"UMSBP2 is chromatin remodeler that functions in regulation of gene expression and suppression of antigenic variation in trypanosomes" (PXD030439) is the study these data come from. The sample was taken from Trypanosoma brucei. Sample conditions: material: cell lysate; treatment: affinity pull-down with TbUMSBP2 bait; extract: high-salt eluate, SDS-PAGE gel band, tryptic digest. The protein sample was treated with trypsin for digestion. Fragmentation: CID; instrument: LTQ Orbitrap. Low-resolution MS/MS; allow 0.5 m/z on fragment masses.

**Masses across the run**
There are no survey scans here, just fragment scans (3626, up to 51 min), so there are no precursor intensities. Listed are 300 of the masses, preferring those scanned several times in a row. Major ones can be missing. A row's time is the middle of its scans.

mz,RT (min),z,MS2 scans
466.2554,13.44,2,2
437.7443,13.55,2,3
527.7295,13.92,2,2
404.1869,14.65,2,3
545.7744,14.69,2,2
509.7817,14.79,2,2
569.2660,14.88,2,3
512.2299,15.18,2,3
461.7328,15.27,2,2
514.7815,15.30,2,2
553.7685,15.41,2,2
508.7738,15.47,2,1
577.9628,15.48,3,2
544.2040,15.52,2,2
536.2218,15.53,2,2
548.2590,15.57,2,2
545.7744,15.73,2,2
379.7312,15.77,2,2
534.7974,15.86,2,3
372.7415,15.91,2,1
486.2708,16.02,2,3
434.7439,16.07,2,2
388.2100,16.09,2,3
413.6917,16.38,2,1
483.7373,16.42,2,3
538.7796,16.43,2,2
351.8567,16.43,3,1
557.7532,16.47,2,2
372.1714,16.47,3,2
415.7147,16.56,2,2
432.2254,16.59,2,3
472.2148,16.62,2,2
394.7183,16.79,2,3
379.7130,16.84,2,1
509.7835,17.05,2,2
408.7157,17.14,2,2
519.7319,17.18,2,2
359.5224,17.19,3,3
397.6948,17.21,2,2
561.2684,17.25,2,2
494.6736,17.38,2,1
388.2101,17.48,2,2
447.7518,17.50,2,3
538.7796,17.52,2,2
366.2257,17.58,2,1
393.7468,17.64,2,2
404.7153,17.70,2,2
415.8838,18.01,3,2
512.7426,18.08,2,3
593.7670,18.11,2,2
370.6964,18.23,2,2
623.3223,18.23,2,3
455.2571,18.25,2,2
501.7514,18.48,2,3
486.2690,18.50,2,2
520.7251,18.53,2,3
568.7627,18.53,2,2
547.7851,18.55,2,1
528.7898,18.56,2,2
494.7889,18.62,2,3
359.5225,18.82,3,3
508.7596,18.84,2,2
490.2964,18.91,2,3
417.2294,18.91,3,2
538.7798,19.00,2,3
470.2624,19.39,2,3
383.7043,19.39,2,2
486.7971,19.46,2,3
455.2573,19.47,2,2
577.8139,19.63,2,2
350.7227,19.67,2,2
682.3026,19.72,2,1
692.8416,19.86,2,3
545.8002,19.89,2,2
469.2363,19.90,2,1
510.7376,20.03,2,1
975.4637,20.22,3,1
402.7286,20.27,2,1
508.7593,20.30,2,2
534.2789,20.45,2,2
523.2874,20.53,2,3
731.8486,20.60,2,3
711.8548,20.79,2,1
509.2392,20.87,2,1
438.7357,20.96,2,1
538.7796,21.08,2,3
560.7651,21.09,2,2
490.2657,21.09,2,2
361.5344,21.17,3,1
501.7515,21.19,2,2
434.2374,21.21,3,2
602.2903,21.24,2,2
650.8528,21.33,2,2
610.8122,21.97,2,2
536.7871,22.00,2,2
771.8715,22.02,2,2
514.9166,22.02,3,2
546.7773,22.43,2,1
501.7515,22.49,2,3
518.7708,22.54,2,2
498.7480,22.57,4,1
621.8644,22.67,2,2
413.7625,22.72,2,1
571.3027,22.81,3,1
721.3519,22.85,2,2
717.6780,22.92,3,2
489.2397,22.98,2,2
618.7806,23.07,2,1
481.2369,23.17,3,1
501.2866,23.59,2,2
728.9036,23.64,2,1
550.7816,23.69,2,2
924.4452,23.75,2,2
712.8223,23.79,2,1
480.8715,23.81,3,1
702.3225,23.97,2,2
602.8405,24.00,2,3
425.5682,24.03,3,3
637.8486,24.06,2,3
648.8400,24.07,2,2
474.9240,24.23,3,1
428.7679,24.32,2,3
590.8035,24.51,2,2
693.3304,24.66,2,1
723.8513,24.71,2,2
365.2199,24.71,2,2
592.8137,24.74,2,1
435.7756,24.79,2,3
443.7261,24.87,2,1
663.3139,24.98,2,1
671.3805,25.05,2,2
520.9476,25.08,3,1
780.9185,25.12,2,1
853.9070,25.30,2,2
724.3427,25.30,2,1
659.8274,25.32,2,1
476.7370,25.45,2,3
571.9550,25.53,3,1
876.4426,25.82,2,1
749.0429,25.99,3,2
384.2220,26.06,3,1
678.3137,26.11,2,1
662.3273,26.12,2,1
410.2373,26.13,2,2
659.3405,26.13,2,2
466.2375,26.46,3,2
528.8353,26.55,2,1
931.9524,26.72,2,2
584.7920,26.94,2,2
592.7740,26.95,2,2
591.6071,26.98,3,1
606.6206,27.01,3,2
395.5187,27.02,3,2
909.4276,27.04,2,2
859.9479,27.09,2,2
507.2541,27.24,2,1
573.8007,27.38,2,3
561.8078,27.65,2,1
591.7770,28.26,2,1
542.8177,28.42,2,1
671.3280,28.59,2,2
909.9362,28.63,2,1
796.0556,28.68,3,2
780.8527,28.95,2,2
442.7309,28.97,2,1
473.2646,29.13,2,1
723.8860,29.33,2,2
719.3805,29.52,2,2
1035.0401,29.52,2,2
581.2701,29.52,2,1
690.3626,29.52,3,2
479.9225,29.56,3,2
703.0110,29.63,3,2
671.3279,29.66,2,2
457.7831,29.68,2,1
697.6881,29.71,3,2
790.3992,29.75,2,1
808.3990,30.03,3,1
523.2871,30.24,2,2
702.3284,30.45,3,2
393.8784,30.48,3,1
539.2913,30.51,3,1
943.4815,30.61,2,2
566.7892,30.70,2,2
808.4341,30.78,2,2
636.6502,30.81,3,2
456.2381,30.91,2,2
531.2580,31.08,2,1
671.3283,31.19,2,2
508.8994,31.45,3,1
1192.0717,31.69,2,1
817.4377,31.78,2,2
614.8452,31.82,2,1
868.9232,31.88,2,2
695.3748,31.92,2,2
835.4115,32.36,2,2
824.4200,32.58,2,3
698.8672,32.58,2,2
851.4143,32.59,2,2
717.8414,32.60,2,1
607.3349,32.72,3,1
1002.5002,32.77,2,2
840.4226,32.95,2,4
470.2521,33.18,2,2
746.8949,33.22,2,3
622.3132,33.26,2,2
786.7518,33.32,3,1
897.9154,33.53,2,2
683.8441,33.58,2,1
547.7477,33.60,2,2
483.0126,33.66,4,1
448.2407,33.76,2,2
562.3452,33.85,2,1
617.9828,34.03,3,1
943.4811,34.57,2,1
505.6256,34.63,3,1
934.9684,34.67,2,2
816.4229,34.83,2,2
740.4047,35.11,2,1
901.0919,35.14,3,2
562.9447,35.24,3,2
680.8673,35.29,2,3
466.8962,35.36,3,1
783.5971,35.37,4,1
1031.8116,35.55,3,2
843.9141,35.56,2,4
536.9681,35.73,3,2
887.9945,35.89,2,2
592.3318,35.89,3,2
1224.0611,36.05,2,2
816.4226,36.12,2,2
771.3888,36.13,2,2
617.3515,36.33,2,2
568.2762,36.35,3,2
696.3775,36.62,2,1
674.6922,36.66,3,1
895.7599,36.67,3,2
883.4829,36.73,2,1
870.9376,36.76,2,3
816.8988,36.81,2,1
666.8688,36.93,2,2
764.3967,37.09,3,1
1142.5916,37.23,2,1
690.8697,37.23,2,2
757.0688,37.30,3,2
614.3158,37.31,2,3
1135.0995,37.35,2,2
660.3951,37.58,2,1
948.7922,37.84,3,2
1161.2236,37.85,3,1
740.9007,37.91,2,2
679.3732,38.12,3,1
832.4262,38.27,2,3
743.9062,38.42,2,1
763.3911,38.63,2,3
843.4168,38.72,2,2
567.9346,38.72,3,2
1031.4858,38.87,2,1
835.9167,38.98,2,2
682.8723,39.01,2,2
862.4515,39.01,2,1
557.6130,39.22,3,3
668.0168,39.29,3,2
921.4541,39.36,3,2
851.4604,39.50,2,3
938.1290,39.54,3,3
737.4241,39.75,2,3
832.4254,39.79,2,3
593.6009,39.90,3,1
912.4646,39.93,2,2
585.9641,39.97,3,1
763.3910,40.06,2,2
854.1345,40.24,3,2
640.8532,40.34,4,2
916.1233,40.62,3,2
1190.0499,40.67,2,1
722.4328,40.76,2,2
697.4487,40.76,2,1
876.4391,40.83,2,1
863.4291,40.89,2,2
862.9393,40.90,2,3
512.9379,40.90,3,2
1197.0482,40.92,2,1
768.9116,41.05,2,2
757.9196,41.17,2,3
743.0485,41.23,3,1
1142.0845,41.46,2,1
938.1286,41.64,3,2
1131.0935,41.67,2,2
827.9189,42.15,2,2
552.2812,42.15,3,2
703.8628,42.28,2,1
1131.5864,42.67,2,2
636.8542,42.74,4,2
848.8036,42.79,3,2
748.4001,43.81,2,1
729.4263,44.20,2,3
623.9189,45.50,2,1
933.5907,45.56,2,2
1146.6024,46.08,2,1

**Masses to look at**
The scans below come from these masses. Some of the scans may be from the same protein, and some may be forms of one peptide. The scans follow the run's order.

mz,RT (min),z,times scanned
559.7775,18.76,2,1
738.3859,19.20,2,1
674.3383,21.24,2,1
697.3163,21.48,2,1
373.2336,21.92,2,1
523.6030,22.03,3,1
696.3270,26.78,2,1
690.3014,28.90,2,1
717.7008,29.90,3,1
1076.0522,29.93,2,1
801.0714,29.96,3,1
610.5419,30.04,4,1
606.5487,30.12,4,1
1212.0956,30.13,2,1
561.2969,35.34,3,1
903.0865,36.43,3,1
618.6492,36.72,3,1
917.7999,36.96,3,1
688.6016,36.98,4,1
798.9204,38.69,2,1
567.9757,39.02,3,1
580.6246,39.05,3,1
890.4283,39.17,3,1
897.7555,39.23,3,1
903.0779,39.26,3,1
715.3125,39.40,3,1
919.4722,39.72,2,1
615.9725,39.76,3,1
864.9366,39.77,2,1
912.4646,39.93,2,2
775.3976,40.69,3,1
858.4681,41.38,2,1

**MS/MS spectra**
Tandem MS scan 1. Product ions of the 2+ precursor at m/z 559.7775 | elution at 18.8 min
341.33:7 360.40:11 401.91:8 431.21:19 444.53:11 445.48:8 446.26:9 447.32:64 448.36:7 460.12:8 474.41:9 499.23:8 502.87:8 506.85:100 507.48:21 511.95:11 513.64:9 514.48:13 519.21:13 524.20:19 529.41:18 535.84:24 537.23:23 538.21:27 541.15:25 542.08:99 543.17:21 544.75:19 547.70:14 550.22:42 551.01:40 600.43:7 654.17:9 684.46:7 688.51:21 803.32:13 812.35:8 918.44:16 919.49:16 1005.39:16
Best candidate: ISDDQLSANR - strong
Protein: Uncharacterized protein (Tb04.26G5.580, Q585I4)
Fragment ions: y3 at 360.40, b4 at 431.21, y4 at 447.32, y4 iso1 at 448.36, b5-H2O at 541.15, y6 at 688.51, y7 at 803.32, b8-H2O at 812.35, y8 at 918.44, y9 at 1005.39

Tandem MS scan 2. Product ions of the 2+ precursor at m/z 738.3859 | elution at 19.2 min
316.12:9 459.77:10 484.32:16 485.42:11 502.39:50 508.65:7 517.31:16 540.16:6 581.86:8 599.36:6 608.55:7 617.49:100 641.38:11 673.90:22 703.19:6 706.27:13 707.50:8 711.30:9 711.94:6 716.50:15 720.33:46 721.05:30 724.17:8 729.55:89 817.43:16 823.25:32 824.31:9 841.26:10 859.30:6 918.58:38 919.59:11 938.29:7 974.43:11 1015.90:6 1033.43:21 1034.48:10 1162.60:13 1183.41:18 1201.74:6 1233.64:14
Best candidate: EIAEDTTVDQVKK - very strong
Protein: Succinyl-CoA:3-ketoacid-coenzyme A transferase (Tb11.02.0290, Q386P1)
Fragment ions: y8++ at 459.77, y4-H2O at 484.32, y4 at 502.39, y9++ at 517.31, b5-H2O at 540.16, y10++ at 581.86, y5-H2O at 599.36, y11-H2O++ at 608.55, y5 or y11++ at 617.49, b6-H2O at 641.38, y12++ at 673.90, y6 at 716.50, precursor-H2O++ at 729.55, y7 at 817.43, b8-H2O at 841.26, b8 at 859.30, y8 at 918.58, y8 iso1 at 919.59, b9 at 974.43, y9 at 1033.43, y9 iso1 at 1034.48, y10 at 1162.60, b11-H2O at 1183.41, b11 at 1201.74, y11 at 1233.64

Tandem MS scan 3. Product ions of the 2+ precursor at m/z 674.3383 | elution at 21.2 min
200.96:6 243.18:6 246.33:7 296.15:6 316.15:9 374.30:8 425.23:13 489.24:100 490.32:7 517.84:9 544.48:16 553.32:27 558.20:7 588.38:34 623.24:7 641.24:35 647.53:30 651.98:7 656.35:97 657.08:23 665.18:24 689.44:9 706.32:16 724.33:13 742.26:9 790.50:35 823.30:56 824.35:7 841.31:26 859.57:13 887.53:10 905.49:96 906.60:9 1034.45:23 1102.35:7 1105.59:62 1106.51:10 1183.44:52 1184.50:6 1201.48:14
Compared with scan 2, this peptide measures about 128.10 Da lighter. The peaks in common include scan 2's b8 and b11. Shifted by that mass: scan 2's y4 to 374.30 (y3 here), y6 to 588.38 (y5 here), y7 to 689.44 (y6 here), y8 to 790.50 (y7 here), y9 to 905.49 (y8 here).
Best candidate: EIAEDTTVDQVK - very strong
Protein: Succinyl-CoA:3-ketoacid-coenzyme A transferase (Tb11.02.0290, Q386P1)
Fragment ions: b2 at 243.18, y2 at 246.33, b3-H2O at 296.15, y3 at 374.30, b4-H2O at 425.23, y4 at 489.24, y4 iso1 at 490.32, y9++ at 517.84, y10-H2O++ at 544.48, y10++ at 553.32, b5 at 558.20, y5 at 588.38, b6-H2O at 641.24, precursor-H2O++ at 665.18, y6 at 689.44, b7-H2O at 742.26, y7 at 790.50, b8 at 859.57, y8-H2O at 887.53, y8 at 905.49, y8 iso1 at 906.60, y9 at 1034.45, b10 at 1102.35, y10 at 1105.59, y10 iso1 at 1106.51, b11 at 1201.48

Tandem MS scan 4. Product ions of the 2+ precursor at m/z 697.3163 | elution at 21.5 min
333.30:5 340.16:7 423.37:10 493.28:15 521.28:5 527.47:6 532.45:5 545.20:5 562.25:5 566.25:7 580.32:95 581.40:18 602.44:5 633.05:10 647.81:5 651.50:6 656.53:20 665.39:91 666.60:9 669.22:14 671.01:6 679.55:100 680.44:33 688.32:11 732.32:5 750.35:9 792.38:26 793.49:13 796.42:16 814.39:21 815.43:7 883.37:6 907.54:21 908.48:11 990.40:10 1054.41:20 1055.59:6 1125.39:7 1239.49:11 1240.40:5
Best candidate: GPGGAM[Oxidation]DLVSC[Carbamidomethyl]GTR - very strong
Protein: Succinyl-CoA:3-ketoacid-coenzyme A transferase (Tb11.02.0290, Q386P1)
Fragment ions: y3 at 333.30, b5 at 340.16, y4 at 493.28, y5-H2O at 562.25, y5 at 580.32, y5 iso1 at 581.40, b7 at 602.44, y13++ at 669.22, y6 at 679.55, y6 iso1 at 680.44, precursor-H2O++ at 688.32, y7 at 792.38, y7 iso1 at 793.49, b9-H2O at 796.42, b9 at 814.39, b9 iso1 at 815.43, b10-H2O at 883.37, y8 at 907.54, y8 iso1 at 908.48, y9 at 1054.41, y9 iso1 at 1055.59, y10 at 1125.39, y12 at 1239.49, y12 iso1 at 1240.40

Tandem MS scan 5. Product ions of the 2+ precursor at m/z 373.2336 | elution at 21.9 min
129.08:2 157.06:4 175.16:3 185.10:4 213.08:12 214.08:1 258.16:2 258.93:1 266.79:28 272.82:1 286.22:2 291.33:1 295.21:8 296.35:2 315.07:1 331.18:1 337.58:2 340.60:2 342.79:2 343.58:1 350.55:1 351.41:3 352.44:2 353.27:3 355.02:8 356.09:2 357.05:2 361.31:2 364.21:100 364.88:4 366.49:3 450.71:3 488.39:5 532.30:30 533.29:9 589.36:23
Best candidate: unassigned

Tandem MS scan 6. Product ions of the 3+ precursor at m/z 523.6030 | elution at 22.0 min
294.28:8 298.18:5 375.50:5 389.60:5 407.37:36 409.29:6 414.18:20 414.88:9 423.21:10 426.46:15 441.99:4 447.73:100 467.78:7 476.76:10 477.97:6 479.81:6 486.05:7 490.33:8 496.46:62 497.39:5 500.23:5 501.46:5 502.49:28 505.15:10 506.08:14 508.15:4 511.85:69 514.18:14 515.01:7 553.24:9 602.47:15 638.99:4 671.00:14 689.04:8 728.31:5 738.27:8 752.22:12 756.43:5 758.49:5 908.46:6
Best candidate: IDHKFDLM[Oxidation]YSKR - strong
Protein: Tubulin alpha chain (TB927.1.2340, Q4GYY5)
Fragment ions: y6++ at 407.37, b10+++ at 423.21, b7-H2O++ at 426.46, y10+++ at 447.73, y4 at 553.24, y9++ at 602.47, y10++ at 671.00, b11-H2O++ at 689.04, y11++ at 728.31, b6-H2O at 738.27, b6 at 756.43

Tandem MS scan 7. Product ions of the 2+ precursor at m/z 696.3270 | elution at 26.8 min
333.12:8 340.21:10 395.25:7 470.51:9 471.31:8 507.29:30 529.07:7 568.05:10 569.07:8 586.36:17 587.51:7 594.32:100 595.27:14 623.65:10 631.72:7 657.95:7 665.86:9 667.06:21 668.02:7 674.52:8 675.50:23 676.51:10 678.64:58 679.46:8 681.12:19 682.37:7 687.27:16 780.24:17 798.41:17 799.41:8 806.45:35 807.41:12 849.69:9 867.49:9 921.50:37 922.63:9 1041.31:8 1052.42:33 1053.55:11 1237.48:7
Best candidate: GPGGAMDLVSC[Propionamide]GTR - strong
Protein: Succinyl-CoA:3-ketoacid-coenzyme A transferase (Tb11.02.0290, Q386P1)
Fragment ions: y3 at 333.12, b5 at 340.21, y4 at 507.29, b7 at 586.36, b7 iso1 at 587.51, y5 at 594.32, y5 iso1 at 595.27, b8-NH3 at 682.37, precursor-H2O++ at 687.27, b9 at 798.41, b9 iso1 at 799.41, y7 at 806.45, y7 iso1 at 807.41, b10-H2O at 867.49, y8 at 921.50, y8 iso1 at 922.63, y9 at 1052.42, y9 iso1 at 1053.55, y12 at 1237.48

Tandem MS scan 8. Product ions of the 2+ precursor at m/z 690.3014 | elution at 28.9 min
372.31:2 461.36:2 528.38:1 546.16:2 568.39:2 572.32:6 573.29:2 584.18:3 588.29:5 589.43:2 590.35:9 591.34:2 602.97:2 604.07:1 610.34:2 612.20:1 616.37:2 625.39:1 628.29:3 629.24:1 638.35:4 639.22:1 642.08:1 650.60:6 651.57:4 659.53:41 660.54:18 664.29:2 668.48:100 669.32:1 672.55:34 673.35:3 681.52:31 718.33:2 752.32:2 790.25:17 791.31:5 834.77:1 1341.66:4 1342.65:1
Best candidate: none found

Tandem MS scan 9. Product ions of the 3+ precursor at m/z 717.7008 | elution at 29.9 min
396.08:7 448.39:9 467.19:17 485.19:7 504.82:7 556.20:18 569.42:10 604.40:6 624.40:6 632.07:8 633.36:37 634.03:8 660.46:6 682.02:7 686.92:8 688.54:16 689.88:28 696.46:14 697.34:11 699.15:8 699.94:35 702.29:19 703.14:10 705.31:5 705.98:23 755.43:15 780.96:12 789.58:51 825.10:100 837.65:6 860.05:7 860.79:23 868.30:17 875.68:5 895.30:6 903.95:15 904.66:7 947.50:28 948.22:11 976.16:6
Best candidate: EQSSAAQAIQELHGSTALGPR - very strong
Protein: Polyadenylate-binding protein (Tb09.211.2150, Q38DU2)
Fragment ions: y9++ at 448.39, b5-H2O at 485.19, y10++ at 504.82, b6-H2O at 556.20, y11++ at 569.42, y12-H2O++ at 624.40, y19+++ at 632.07, y12++ at 633.36, b13-H2O++ at 688.54, y13++ at 689.88, b7 at 702.29, b7 iso1 at 703.14, b8-H2O at 755.43, y15++ at 789.58, y16++ at 825.10, y17++ at 860.79, y18++ at 903.95, y19++ at 947.50

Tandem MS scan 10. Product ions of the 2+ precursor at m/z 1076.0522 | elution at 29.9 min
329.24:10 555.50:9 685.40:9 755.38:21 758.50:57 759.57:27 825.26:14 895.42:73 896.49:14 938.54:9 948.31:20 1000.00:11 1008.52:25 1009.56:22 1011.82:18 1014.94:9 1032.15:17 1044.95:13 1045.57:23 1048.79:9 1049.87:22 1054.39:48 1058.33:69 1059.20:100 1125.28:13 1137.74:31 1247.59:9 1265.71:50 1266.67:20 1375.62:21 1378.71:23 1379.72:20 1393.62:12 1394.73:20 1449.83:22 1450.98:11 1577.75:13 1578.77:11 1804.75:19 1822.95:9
Best candidate: EQSSAAQAIQELHGSTALGPR - very strong
Protein: Polyadenylate-binding protein (Tb09.211.2150, Q38DU2)
Fragment ions: y3 at 329.24, b7-NH3 at 685.40, b8-H2O at 755.38, y8 at 758.50, y8 iso1 at 759.57, y16++ at 825.26, y9 at 895.42, y9 iso1 at 896.49, y19-H2O++ at 938.54, y10 at 1008.52, y20++ at 1011.82, y11 at 1137.74, y12-H2O at 1247.59, y12 at 1265.71, y12 iso1 at 1266.67, b13-H2O at 1375.62, y13 at 1378.71, y13 iso1 at 1379.72, b13 at 1393.62, y14 at 1449.83, y14 iso1 at 1450.98, y15 at 1577.75, y15 iso1 at 1578.77, b18-H2O at 1804.75, b18 at 1822.95

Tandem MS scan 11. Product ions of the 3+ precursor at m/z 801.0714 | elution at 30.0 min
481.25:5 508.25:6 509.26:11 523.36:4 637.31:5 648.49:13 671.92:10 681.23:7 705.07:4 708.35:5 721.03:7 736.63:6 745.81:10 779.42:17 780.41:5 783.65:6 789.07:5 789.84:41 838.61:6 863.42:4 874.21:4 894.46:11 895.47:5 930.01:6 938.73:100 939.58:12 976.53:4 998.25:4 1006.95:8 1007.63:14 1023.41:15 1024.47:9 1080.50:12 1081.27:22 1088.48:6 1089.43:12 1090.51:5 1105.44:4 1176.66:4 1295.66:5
Best candidate: QLFHPEQLISGKEDAANNYAR - very strong
Protein: Tubulin alpha chain (TB927.1.2340, Q4GYY5)
Fragment ions: b4-NH3 at 509.26, y4 at 523.36, y5 at 637.31, y12++ at 648.49, y18+++ at 671.92, y13++ at 705.07, y6 at 708.35, b13-H2O++ or b13-NH3++ at 745.81, y7 at 779.42, y7 iso1 at 780.41, b15-H2O++ at 838.61, b7-NH3 at 863.42, y8 at 894.46, y8 iso1 at 895.47, y17++ at 938.73, b8-NH3 at 976.53, y18++ at 1006.95, y9 at 1023.41, y9 iso1 at 1024.47, y19++ at 1080.50, b10-NH3 at 1176.66, y12 at 1295.66

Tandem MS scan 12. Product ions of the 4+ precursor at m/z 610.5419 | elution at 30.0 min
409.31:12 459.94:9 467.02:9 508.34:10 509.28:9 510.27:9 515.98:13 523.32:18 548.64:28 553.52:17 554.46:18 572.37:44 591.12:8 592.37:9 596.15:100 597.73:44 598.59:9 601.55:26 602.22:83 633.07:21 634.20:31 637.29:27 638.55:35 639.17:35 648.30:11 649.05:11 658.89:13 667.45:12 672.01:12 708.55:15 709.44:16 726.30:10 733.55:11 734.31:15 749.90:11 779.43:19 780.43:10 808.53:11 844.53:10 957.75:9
Compared with scan 11, the neutral mass is about 37.95 Da heavier. The peaks in common include that scan's y4, y5 and y7. Moved by the same mass, divided by the ion's charge: scan 11's y12++ to 667.45, y17++ to 957.75.
Best candidate: QLFHPEQLISGKEDAANNYAR plus a calcium ion in place of two protons (+37.947 Da), site not determined - strong
Protein: Tubulin alpha chain (TB927.1.2340, Q4GYY5)
Fragment ions: y3 at 409.31, b4-H2O at 508.34, y4 at 523.32, b10++ at 597.73, y5 at 637.29, y12++ at 667.45, y7 at 779.43, y15++ at 844.53, y17++ at 957.75

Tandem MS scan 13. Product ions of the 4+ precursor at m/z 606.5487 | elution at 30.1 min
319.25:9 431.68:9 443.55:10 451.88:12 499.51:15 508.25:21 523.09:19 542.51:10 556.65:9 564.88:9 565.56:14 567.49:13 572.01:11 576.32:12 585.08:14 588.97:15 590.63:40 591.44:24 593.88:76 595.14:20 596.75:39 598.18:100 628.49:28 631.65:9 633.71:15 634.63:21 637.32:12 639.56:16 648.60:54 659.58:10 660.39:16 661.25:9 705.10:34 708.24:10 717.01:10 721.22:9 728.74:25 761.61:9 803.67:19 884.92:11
Best candidate: QLFHPEQLISGKEDAANNYAR plus a sodium ion in place of a proton (+21.982 Da), site not determined - weak
Protein: Tubulin alpha chain (TB927.1.2340, Q4GYY5), if the peptide is right
Fragment ions: y5++ at 319.25, b7++ at 451.88, y4 at 523.09, b9++ at 564.88, y10++ at 576.32, y5 at 637.32, y12++ at 648.60, y13++ at 705.10, y6 at 708.24, y14++ at 761.61

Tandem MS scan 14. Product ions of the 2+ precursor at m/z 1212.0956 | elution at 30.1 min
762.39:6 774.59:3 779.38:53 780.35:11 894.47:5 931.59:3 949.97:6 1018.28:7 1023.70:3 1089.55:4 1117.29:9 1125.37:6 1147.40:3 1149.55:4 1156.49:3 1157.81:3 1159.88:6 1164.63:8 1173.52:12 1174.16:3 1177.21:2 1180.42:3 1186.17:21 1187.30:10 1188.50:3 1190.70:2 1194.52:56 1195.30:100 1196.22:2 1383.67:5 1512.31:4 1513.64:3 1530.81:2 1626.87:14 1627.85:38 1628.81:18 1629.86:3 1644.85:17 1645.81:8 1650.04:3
Best candidate: QLFHPEQLISGKEDAANNYAR + a sodium ion in place of a proton (+21.982 Da) (site open) - weak
Protein: Tubulin alpha chain (TB927.1.2340, Q4GYY5), if the peptide is right
Fragment ions: y7-NH3 at 762.39, y7 at 779.38, y7 iso1 at 780.35, y8 at 894.47, y18++ at 1018.28, y9 at 1023.70, y11-H2O at 1190.70, b12-NH3 at 1383.67, b14-H2O at 1626.87, b14-NH3 at 1627.85, b14-NH3 iso1 at 1628.81, b14 at 1644.85, b14 iso1 at 1645.81, y15 at 1650.04

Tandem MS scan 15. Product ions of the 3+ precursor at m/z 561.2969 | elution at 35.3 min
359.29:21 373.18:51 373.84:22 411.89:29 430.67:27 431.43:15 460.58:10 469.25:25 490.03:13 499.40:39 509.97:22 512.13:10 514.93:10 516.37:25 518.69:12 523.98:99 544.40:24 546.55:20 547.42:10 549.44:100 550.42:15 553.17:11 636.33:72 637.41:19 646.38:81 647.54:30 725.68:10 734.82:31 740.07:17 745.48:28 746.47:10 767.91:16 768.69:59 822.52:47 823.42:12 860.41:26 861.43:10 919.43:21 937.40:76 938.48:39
Best candidate: RTIQFVDWSPTGFK - very strong
Protein: Tubulin alpha chain (TB927.1.2340, Q4GYY5)
Fragment ions: b6++ at 373.18, y7++ at 411.89, b7++ at 430.67, y8++ at 469.25, b4 at 499.40, b8-H2O++ at 514.93, y9++ at 518.69, b8++ at 523.98, y5 at 549.44, y5 iso1 at 550.42, y6 at 636.33, y6 iso1 at 637.41, b5 at 646.38, b5 iso1 at 647.54, b6 at 745.48, b6 iso1 at 746.47, b13++ at 768.69, y7 at 822.52, y7 iso1 at 823.42, b7 at 860.41, b7 iso1 at 861.43, y8 at 937.40, y8 iso1 at 938.48

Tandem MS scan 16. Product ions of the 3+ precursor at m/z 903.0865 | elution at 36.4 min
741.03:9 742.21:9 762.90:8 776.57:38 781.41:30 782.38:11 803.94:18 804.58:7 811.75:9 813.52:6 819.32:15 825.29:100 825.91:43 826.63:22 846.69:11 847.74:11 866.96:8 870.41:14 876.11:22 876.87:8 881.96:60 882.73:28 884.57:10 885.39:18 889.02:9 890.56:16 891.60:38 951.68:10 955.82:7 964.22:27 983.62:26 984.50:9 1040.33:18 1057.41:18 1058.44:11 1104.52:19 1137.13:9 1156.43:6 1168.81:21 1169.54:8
Best candidate: AYHEQLSVSEISNAVFEPASM[Oxidation]MTK, carrying a sodium ion in place of a proton (+21.982 Da) at an undetermined site - very weak; AYHEQLSVSEISNAVFEPASMM[Oxidation]TK with a sodium ion in place of a proton (+21.982 Da); the site is not settled - very weak
The doubt is over which residue is modified.
Protein: Tubulin alpha chain (TB927.1.2340, Q4GYY5), if the peptide is right
Fragment ions for the first candidate: b13++ at 741.03, b6 at 742.21, b14++ at 776.57, y7 at 781.41, y7 iso1 at 782.38, y22+++ at 825.29, b15++ at 825.91, y16++ or b16-H2O++ at 890.56, b17++ at 964.22, y18++ at 983.62, y19++ or y9-NH3 at 1040.33, y9 at 1057.41, y9 iso1 at 1058.44, y21++ at 1168.81

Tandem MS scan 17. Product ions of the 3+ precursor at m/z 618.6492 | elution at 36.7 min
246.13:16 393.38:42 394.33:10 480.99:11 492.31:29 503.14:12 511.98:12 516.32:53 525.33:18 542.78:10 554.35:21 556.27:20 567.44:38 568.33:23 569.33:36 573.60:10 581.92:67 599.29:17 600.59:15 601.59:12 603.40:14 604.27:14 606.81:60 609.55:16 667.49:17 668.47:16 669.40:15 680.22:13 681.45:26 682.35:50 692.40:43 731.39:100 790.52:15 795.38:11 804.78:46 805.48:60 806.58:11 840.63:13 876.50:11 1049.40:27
Best candidate: AVC[Propionamide]M[Oxidation]IANSTAIAEVFAR - very weak
Protein: Tubulin alpha chain (TB927.1.2340, Q4GYY5), if the peptide is right
Fragment ions: y2 at 246.13, y3 at 393.38, y3 iso1 at 394.33, y4 or b4 at 492.31, b10-H2O++ at 516.32, b10++ at 525.33, b11++ at 581.92, y5-H2O at 603.40, y5-NH3 at 604.27, y6 at 692.40, b14++ at 731.39, b7 at 790.52, b15++ at 804.78, y7 at 805.48, y7 iso1 at 806.58, b16++ at 840.63, y8 at 876.50, b10 at 1049.40

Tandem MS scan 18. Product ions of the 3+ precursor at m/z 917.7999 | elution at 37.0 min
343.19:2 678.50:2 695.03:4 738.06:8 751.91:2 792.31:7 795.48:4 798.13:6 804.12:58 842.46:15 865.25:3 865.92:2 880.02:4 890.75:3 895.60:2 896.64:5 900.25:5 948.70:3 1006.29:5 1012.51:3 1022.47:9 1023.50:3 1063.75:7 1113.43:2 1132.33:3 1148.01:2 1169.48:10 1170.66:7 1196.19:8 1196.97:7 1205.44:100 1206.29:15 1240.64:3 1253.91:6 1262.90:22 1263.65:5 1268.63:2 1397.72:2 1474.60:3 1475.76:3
Best candidate: NLDPSVDDEKLKEVFSPFGEVTSAK - strong
Protein: Polyadenylate-binding protein (Tb09.211.2150, Q38DU2)
Fragment ions: b3 at 343.19, y22+++ at 804.12, y23+++ at 842.46, y24+++ at 880.02, y18++ at 1006.29, y10 at 1022.47, y10 iso1 at 1023.50, y19++ at 1063.75, b10 at 1113.43, y11 at 1169.48, y11 iso1 at 1170.66, y22-H2O++ at 1196.19, y22++ at 1205.44, y23++ at 1262.90, y12 at 1268.63, y13 at 1397.72

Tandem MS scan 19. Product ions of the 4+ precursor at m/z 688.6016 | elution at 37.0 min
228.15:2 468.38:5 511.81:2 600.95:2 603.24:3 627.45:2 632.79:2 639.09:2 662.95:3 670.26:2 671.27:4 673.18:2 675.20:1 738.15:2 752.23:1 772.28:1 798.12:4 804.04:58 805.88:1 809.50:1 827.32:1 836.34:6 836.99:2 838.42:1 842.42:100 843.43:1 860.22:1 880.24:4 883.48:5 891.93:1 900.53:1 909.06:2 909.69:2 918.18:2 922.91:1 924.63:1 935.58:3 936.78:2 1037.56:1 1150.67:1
Best candidate: NLDPSVDDEKLKEVFSPFGEVTSAK - strong
Protein: Polyadenylate-binding protein (Tb09.211.2150, Q38DU2)
Fragment ions: b2 at 228.15, y9++ at 468.38, y18+++ at 671.27, y22+++ at 804.04, y23+++ at 842.42, b16++ at 909.06, y9 at 935.58, y9 iso1 at 936.78

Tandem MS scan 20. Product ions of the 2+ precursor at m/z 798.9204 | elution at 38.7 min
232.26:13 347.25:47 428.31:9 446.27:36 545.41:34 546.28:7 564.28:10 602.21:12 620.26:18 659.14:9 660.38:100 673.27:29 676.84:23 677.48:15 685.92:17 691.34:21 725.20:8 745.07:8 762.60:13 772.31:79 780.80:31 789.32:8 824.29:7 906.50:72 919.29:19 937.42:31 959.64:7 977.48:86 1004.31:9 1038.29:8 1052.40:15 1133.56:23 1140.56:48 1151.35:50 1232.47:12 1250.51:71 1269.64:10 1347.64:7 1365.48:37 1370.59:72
Best candidate: IITEYAVFDVVDGR - very strong
Protein: Succinyl-CoA:3-ketoacid-coenzyme A transferase (Tb11.02.0290, Q386P1)
Fragment ions: y2 at 232.26, y3 at 347.25, y4-H2O at 428.31, y4 at 446.27, y5 at 545.41, y5 iso1 at 546.28, b5-H2O at 602.21, b5 at 620.26, y6 at 660.38, b6-H2O at 673.27, y12-H2O++ at 676.84, y12++ at 685.92, b6 at 691.34, b7-H2O at 772.31, y7-H2O at 789.32, y8 at 906.50, b8-H2O at 919.29, b8 at 937.42, y9-H2O at 959.64, y9 at 977.48, b9 at 1052.40, b10-H2O at 1133.56, y10 at 1140.56, b10 at 1151.35, b11-H2O at 1232.47, b11 at 1250.51, y11 at 1269.64, b12-H2O at 1347.64, b12 at 1365.48, y12 at 1370.59

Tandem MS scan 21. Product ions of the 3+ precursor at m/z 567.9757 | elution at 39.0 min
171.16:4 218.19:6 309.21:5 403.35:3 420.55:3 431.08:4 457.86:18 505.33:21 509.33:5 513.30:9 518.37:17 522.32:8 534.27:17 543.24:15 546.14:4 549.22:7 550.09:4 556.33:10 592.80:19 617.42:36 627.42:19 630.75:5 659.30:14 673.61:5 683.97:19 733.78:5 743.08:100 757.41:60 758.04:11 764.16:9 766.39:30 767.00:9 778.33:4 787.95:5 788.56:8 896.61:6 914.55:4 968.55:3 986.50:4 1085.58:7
Best candidate: AVFLDLEPTVVDEVR - very strong
Protein: Tubulin alpha chain (TB927.1.2340, Q4GYY5)
Fragment ions: b2 at 171.16, y5++ at 309.21, y3 at 403.35, y8++ at 457.86, y9-H2O++ at 513.30, y4 at 518.37, y9++ at 522.32, b10-H2O++ at 534.27, b10++ at 543.24, b11++ at 592.80, y5 at 617.42, y11-H2O++ at 627.42, b6 at 659.30, y12-H2O++ at 683.97, y13-H2O++ at 757.41, y13++ at 766.39, b7 at 788.56, y8-H2O at 896.61, y8 at 914.55, b9-H2O at 968.55, b9 at 986.50, b10 at 1085.58

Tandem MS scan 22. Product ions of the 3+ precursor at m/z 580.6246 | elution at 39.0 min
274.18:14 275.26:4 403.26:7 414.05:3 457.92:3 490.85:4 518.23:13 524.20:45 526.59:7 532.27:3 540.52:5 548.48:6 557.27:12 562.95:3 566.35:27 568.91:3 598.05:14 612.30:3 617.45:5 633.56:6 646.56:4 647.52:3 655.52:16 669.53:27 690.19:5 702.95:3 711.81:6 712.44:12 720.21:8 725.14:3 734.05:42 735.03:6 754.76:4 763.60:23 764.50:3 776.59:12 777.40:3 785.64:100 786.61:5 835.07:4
Against scan 21, this peptide measures about 37.95 Da heavier. Shared peaks include scan 21's y3, y4, y5 and y8++. Shifted by that mass, divided by the ion's charge: scan 21's y13++ to 785.64.
Best candidate: AVFLDLEPTVVDEVR and a calcium ion in place of two protons (+37.947 Da), position not fixed by the fragments - strong
Protein: Tubulin alpha chain (TB927.1.2340, Q4GYY5)
Fragment ions: y2 at 274.18, y3 at 403.26, y8++ at 457.92, y4 at 518.23, y10++ at 598.05, y5 at 617.45, y11++ at 655.52, b12++ at 669.53, y12++ at 711.81, b13++ at 734.05, y13-H2O++ at 776.59, y13++ at 785.64, y14++ at 835.07

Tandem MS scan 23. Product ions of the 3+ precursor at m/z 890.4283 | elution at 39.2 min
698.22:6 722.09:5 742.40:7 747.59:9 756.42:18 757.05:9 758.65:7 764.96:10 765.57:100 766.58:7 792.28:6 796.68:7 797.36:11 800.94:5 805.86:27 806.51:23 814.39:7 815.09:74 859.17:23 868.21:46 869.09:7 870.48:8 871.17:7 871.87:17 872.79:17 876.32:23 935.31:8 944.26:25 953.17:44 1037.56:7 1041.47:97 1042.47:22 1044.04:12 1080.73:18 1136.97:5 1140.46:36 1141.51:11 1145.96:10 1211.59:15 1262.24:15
Best candidate: AYHEQLSVSEISNAVFEPASMMTK - strong
Protein: Tubulin alpha chain (TB927.1.2340, Q4GYY5)
Fragment ions: b6 at 742.40, b14-H2O++ at 756.42, b14++ or y7 at 765.57, b15-H2O++ at 805.86, b15++ at 815.09, y16++ at 871.87, y8-H2O at 876.32, b17++ at 953.17, y9 at 1041.47, y9 iso1 at 1042.47, b20++ at 1080.73, y10 at 1140.46, y10 iso1 at 1141.51, b21++ at 1145.96, y11 at 1211.59, b23++ at 1262.24

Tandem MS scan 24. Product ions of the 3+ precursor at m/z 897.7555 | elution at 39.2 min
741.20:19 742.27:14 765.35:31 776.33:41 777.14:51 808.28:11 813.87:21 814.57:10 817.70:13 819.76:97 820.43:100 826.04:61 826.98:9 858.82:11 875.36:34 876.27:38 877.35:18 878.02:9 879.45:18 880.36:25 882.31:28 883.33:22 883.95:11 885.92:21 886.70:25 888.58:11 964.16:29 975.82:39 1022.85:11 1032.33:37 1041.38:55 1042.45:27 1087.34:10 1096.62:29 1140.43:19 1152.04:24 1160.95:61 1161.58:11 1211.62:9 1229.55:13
Best candidate: AYHEQLSVSEISNAVFEPASMMTK, carrying a sodium ion in place of a proton (+21.982 Da) at an undetermined site - weak
Protein: Tubulin alpha chain (TB927.1.2340, Q4GYY5), if the peptide is right
Fragment ions: y7 at 765.35, b14++ at 776.33, y22+++ at 819.76, b15++ at 826.04, y16++ at 882.31, b17++ at 964.16, y18++ at 975.82, y19++ at 1032.33, y9 at 1041.38, y9 iso1 at 1042.45, y10 at 1140.43, y21++ at 1160.95, y11 at 1211.62

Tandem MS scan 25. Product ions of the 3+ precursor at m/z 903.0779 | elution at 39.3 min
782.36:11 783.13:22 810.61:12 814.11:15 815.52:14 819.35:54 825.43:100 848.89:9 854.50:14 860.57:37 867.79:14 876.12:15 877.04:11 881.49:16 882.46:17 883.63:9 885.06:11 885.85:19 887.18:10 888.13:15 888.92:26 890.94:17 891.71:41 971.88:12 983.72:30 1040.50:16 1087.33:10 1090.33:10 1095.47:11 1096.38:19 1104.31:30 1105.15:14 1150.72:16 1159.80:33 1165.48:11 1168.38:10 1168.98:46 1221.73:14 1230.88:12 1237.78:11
Best candidate: unknown

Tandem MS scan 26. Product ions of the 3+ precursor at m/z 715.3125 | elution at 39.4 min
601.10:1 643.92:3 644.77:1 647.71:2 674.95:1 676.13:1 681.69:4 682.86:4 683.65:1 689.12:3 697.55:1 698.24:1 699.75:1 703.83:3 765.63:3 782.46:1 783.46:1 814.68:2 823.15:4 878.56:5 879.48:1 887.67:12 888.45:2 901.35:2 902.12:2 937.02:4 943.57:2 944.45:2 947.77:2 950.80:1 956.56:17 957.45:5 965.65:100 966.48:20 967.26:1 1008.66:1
Best candidate: TIGVEDDAFNTFFSETGAGK with a calcium ion in place of two protons (+37.947 Da) (unlocalised) - weak
Protein: Tubulin alpha chain (TB927.1.2340, Q4GYY5), if the peptide is right
Fragment ions: y13++ at 689.12, y14++ at 765.63, y15++ at 823.15, y16++ at 887.67, y17++ at 937.02, y9 at 943.57, y18-H2O++ at 956.56, y18++ at 965.65

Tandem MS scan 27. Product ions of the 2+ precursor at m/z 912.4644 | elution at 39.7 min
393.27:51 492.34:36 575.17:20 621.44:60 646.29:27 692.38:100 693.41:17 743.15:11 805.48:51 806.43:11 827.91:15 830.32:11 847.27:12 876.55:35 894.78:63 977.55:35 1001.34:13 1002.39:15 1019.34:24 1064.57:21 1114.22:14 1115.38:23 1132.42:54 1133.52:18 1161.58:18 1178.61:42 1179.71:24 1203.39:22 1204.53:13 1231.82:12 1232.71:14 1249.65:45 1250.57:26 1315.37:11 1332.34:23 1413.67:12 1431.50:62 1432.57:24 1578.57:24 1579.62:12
Best candidate: AVC[Carbamidomethyl]MIANSTAIAEVFAR - very strong
Protein: Tubulin alpha chain (TB927.1.2340, Q4GYY5)
Fragment ions: y3 at 393.27, y4 at 492.34, b5 at 575.17, y5 at 621.44, b6 at 646.29, y6 at 692.38, y6 iso1 at 693.41, b7-NH3 at 743.15, y7 at 805.48, y7 iso1 at 806.43, b8-NH3 at 830.32, b8 at 847.27, y8 at 876.55, y9 at 977.55, b10-H2O at 1001.34, b10-NH3 at 1002.39, b10 at 1019.34, y10 at 1064.57, b11-NH3 at 1115.38, b11 at 1132.42, b11 iso1 at 1133.52, y11-NH3 at 1161.58, y11 at 1178.61, y11 iso1 at 1179.71, b12 at 1203.39, b12 iso1 at 1204.53, y12-NH3 at 1232.71, y12 at 1249.65, y12 iso1 at 1250.57, b14-H2O at 1413.67, b14 at 1431.50, b14 iso1 at 1432.57, b15 at 1578.57, b15 iso1 at 1579.62

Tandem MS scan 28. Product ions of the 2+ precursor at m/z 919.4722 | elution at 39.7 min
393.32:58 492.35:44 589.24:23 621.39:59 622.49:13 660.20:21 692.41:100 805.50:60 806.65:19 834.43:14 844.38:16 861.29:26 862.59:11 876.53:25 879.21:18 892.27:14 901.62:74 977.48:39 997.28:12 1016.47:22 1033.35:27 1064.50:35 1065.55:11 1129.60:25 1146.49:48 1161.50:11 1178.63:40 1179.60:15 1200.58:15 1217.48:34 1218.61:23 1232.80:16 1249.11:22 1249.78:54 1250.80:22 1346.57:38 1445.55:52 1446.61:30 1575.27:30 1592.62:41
Against scan 27, the neutral mass is about 14.02 Da heavier. Recurring here: that scan's y5, y6, y7, y8, y9, y10, y11 and y12. Shifted by that mass: scan 27's b5 to 589.24, b6 to 660.20, b8 to 861.29, b10 to 1033.35, b11 to 1146.49.
Best candidate: AVC[Propionamide]MIANSTAIAEVFAR - moderate
Protein: Tubulin alpha chain (TB927.1.2340, Q4GYY5), if the peptide is right
Fragment ions: y3 at 393.32, y4 at 492.35, b5 at 589.24, y5 at 621.39, y5 iso1 at 622.49, b6 at 660.20, y6 at 692.41, y7 at 805.50, y7 iso1 at 806.65, y15++ at 834.43, b8-NH3 at 844.38, b8 at 861.29, y8 at 876.53, y9 at 977.48, b10-NH3 at 1016.47, b10 at 1033.35, y10 at 1064.50, y10 iso1 at 1065.55, b11-NH3 at 1129.60, b11 at 1146.49, y11-NH3 at 1161.50, y11 at 1178.63, y11 iso1 at 1179.60, b12-NH3 at 1200.58, b12 at 1217.48, b12 iso1 at 1218.61, y12 at 1249.78, y12 iso1 at 1250.80, b13 at 1346.57, b14 at 1445.55, b14 iso1 at 1446.61, b15 at 1592.62

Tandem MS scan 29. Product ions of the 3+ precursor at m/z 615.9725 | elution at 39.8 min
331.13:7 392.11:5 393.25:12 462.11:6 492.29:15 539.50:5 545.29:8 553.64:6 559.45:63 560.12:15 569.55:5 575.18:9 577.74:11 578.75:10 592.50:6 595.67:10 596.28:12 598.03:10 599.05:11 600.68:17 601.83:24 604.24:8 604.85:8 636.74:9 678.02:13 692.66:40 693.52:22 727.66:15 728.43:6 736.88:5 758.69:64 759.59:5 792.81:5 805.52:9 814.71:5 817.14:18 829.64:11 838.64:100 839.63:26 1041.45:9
Best candidate: not identified

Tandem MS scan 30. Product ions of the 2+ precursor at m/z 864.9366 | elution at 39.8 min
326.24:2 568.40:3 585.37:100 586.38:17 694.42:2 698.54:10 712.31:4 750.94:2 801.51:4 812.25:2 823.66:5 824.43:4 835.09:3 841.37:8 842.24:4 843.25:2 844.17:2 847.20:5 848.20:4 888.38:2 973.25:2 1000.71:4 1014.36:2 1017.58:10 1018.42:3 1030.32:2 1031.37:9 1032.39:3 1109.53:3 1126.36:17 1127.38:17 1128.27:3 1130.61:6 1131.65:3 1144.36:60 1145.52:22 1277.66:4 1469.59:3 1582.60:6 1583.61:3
Best candidate: no confident match

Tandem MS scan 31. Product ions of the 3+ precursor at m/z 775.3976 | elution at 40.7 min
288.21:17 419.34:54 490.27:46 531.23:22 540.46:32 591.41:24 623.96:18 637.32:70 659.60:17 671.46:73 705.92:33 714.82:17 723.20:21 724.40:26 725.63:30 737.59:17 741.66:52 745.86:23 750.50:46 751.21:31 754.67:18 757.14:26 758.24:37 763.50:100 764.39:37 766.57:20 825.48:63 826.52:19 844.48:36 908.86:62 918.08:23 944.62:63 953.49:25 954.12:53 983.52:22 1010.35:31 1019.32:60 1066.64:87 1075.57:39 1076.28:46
Best candidate: QTISHLAGSALFDSATSFAMIR - very strong
Protein: Succinyl-CoA:3-ketoacid-coenzyme A transferase (Tb11.02.0290, Q386P1)
Fragment ions: y2 at 288.21, y3 at 419.34, y4 at 490.27, b11-H2O++ at 531.23, b11++ at 540.46, y5 at 637.32, b13++ at 671.46, b14++ at 714.82, y6 at 724.40, b15++ at 750.50, y7 at 825.48, y7 iso1 at 826.52, b17++ at 844.48, b18++ at 918.08, b19-H2O++ at 944.62, b19++ at 953.49, y9 at 983.52, b20++ at 1019.32, b21-H2O++ at 1066.64, b21++ at 1075.57

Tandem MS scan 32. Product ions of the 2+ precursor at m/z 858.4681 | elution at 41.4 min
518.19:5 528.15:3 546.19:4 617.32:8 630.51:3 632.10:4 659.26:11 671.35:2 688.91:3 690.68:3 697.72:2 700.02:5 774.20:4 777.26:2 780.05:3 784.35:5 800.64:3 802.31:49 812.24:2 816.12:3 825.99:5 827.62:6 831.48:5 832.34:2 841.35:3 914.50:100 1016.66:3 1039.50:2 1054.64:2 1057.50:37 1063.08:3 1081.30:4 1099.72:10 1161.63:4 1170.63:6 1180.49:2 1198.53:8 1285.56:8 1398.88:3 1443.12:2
Against scan 21, the neutral mass is about 14.02 Da heavier. Recurring here: that scan's b6, y5 and y8. Shifted by that mass: that scan's b7 to 802.31, b10 to 1099.72.
Best candidate: AVFLDLE[Methyl]PTVVDEVR - strong
Protein: Tubulin alpha chain (TB927.1.2340, Q4GYY5)
Fragment ions: b5-H2O at 528.15, b5 at 546.19, y5 at 617.32, b6 at 659.26, y12++ at 700.02, b7-H2O at 784.35, b7 at 802.31, y8 at 914.50, y9-H2O at 1039.50, y9 at 1057.50, b10 at 1099.72, b11-H2O at 1180.49, b11 at 1198.53, y12 at 1398.88

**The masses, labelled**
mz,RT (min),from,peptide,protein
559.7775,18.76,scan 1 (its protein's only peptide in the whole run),ISDDQLSANR,Tb04.26G5.580 (rests on one peptide)
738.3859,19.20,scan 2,EIAEDTTVDQVKK,Succinyl-CoA:3-ketoacid-coenzyme A transferase (Q386P1)
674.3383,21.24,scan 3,EIAEDTTVDQVK,Succinyl-CoA:3-ketoacid-coenzyme A transferase (Q386P1)
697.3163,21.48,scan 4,GPGGAM[Oxidation]DLVSC[Carbamidomethyl]GTR,Succinyl-CoA:3-ketoacid-coenzyme A transferase (Q386P1)
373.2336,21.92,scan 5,unknown,-
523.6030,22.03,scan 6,IDHKFDLM[Oxidation]YSKR,Tubulin alpha chain (Q4GYY5)
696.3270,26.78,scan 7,GPGGAMDLVSC[Propionamide]GTR,Succinyl-CoA:3-ketoacid-coenzyme A transferase (Q386P1)
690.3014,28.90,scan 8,unknown,-
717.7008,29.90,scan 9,EQSSAAQAIQELHGSTALGPR,Polyadenylate-binding protein (Q38DU2)
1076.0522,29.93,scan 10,EQSSAAQAIQELHGSTALGPR,Polyadenylate-binding protein (Q38DU2)
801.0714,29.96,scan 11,QLFHPEQLISGKEDAANNYAR,Tubulin alpha chain (Q4GYY5)
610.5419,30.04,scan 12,QLFHPEQLISGKEDAANNYAR + a calcium ion in place of two protons (+37.947 Da) (site open),Tubulin alpha chain (Q4GYY5)
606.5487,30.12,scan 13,QLFHPEQLISGKEDAANNYAR with a sodium ion in place of a proton (+21.982 Da); the site is not settled (only a guess),"Tubulin alpha chain (Q4GYY5), if the peptide is right"
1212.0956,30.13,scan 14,QLFHPEQLISGKEDAANNYAR + a sodium ion in place of a proton (+21.982 Da) (site open) (only a guess),"Tubulin alpha chain (Q4GYY5), if the peptide is right"
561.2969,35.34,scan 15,RTIQFVDWSPTGFK,Tubulin alpha chain (Q4GYY5)
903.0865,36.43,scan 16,AYHEQLSVSEISNAVFEPASM[Oxidation]MTK with a sodium ion in place of a proton (+21.982 Da) (unlocalised) (only a guess),"Tubulin alpha chain (Q4GYY5), if the peptide is right"
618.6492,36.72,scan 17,AVC[Propionamide]M[Oxidation]IANSTAIAEVFAR (only a guess),"Tubulin alpha chain (Q4GYY5), if the peptide is right"
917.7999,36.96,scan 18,NLDPSVDDEKLKEVFSPFGEVTSAK,Polyadenylate-binding protein (Q38DU2)
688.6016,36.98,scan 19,NLDPSVDDEKLKEVFSPFGEVTSAK,Polyadenylate-binding protein (Q38DU2)
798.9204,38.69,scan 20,IITEYAVFDVVDGR,Succinyl-CoA:3-ketoacid-coenzyme A transferase (Q386P1)
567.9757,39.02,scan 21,AVFLDLEPTVVDEVR,Tubulin alpha chain (Q4GYY5)
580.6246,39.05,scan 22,"AVFLDLEPTVVDEVR, carrying a calcium ion in place of two protons (+37.947 Da) at an undetermined site",Tubulin alpha chain (Q4GYY5)
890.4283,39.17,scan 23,AYHEQLSVSEISNAVFEPASMMTK,Tubulin alpha chain (Q4GYY5)
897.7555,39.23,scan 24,AYHEQLSVSEISNAVFEPASMMTK with a sodium ion in place of a proton (+21.982 Da) (unlocalised) (only a guess),"Tubulin alpha chain (Q4GYY5), if the peptide is right"
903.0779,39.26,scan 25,unknown,-
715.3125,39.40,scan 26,TIGVEDDAFNTFFSETGAGK + a calcium ion in place of two protons (+37.947 Da) (site open) (only a guess),"Tubulin alpha chain (Q4GYY5), if the peptide is right"
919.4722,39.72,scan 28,AVC[Propionamide]MIANSTAIAEVFAR (uncertain),"Tubulin alpha chain (Q4GYY5), if the peptide is right"
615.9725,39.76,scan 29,unknown,-
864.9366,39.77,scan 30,unknown,-
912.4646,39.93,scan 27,AVC[Carbamidomethyl]MIANSTAIAEVFAR,Tubulin alpha chain (Q4GYY5)
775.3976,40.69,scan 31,QTISHLAGSALFDSATSFAMIR,Succinyl-CoA:3-ketoacid-coenzyme A transferase (Q386P1)
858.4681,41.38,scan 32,AVFLDLE[Methyl]PTVVDEVR,Tubulin alpha chain (Q4GYY5)

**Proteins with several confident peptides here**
- Scans 2, 3, 4, 7, 20 and 31: 5 peptides of Succinyl-CoA:3-ketoacid-coenzyme A transferase (Tb11.02.0290, Q386P1). These scans cover residues 344-365, 397-410, 443-456 and 461-473 of its 493 residues.
- Scans 6, 11, 12, 15, 21, 22, 23, 27 and 32: 6 peptides of Tubulin alpha chain (TB927.1.2340, Q4GYY5). These scans cover residues 65-79, 85-105, 281-304, 339-352 and 374-402 of its 451 residues. Scans 13, 14, 16, 17, 24, 26 and 28 may belong here too.
- Scans 9, 10, 18 and 19: 2 peptides of Polyadenylate-binding protein (Tb09.211.2150, Q38DU2). These scans cover residues 190-214 and 338-358 of its 555 residues.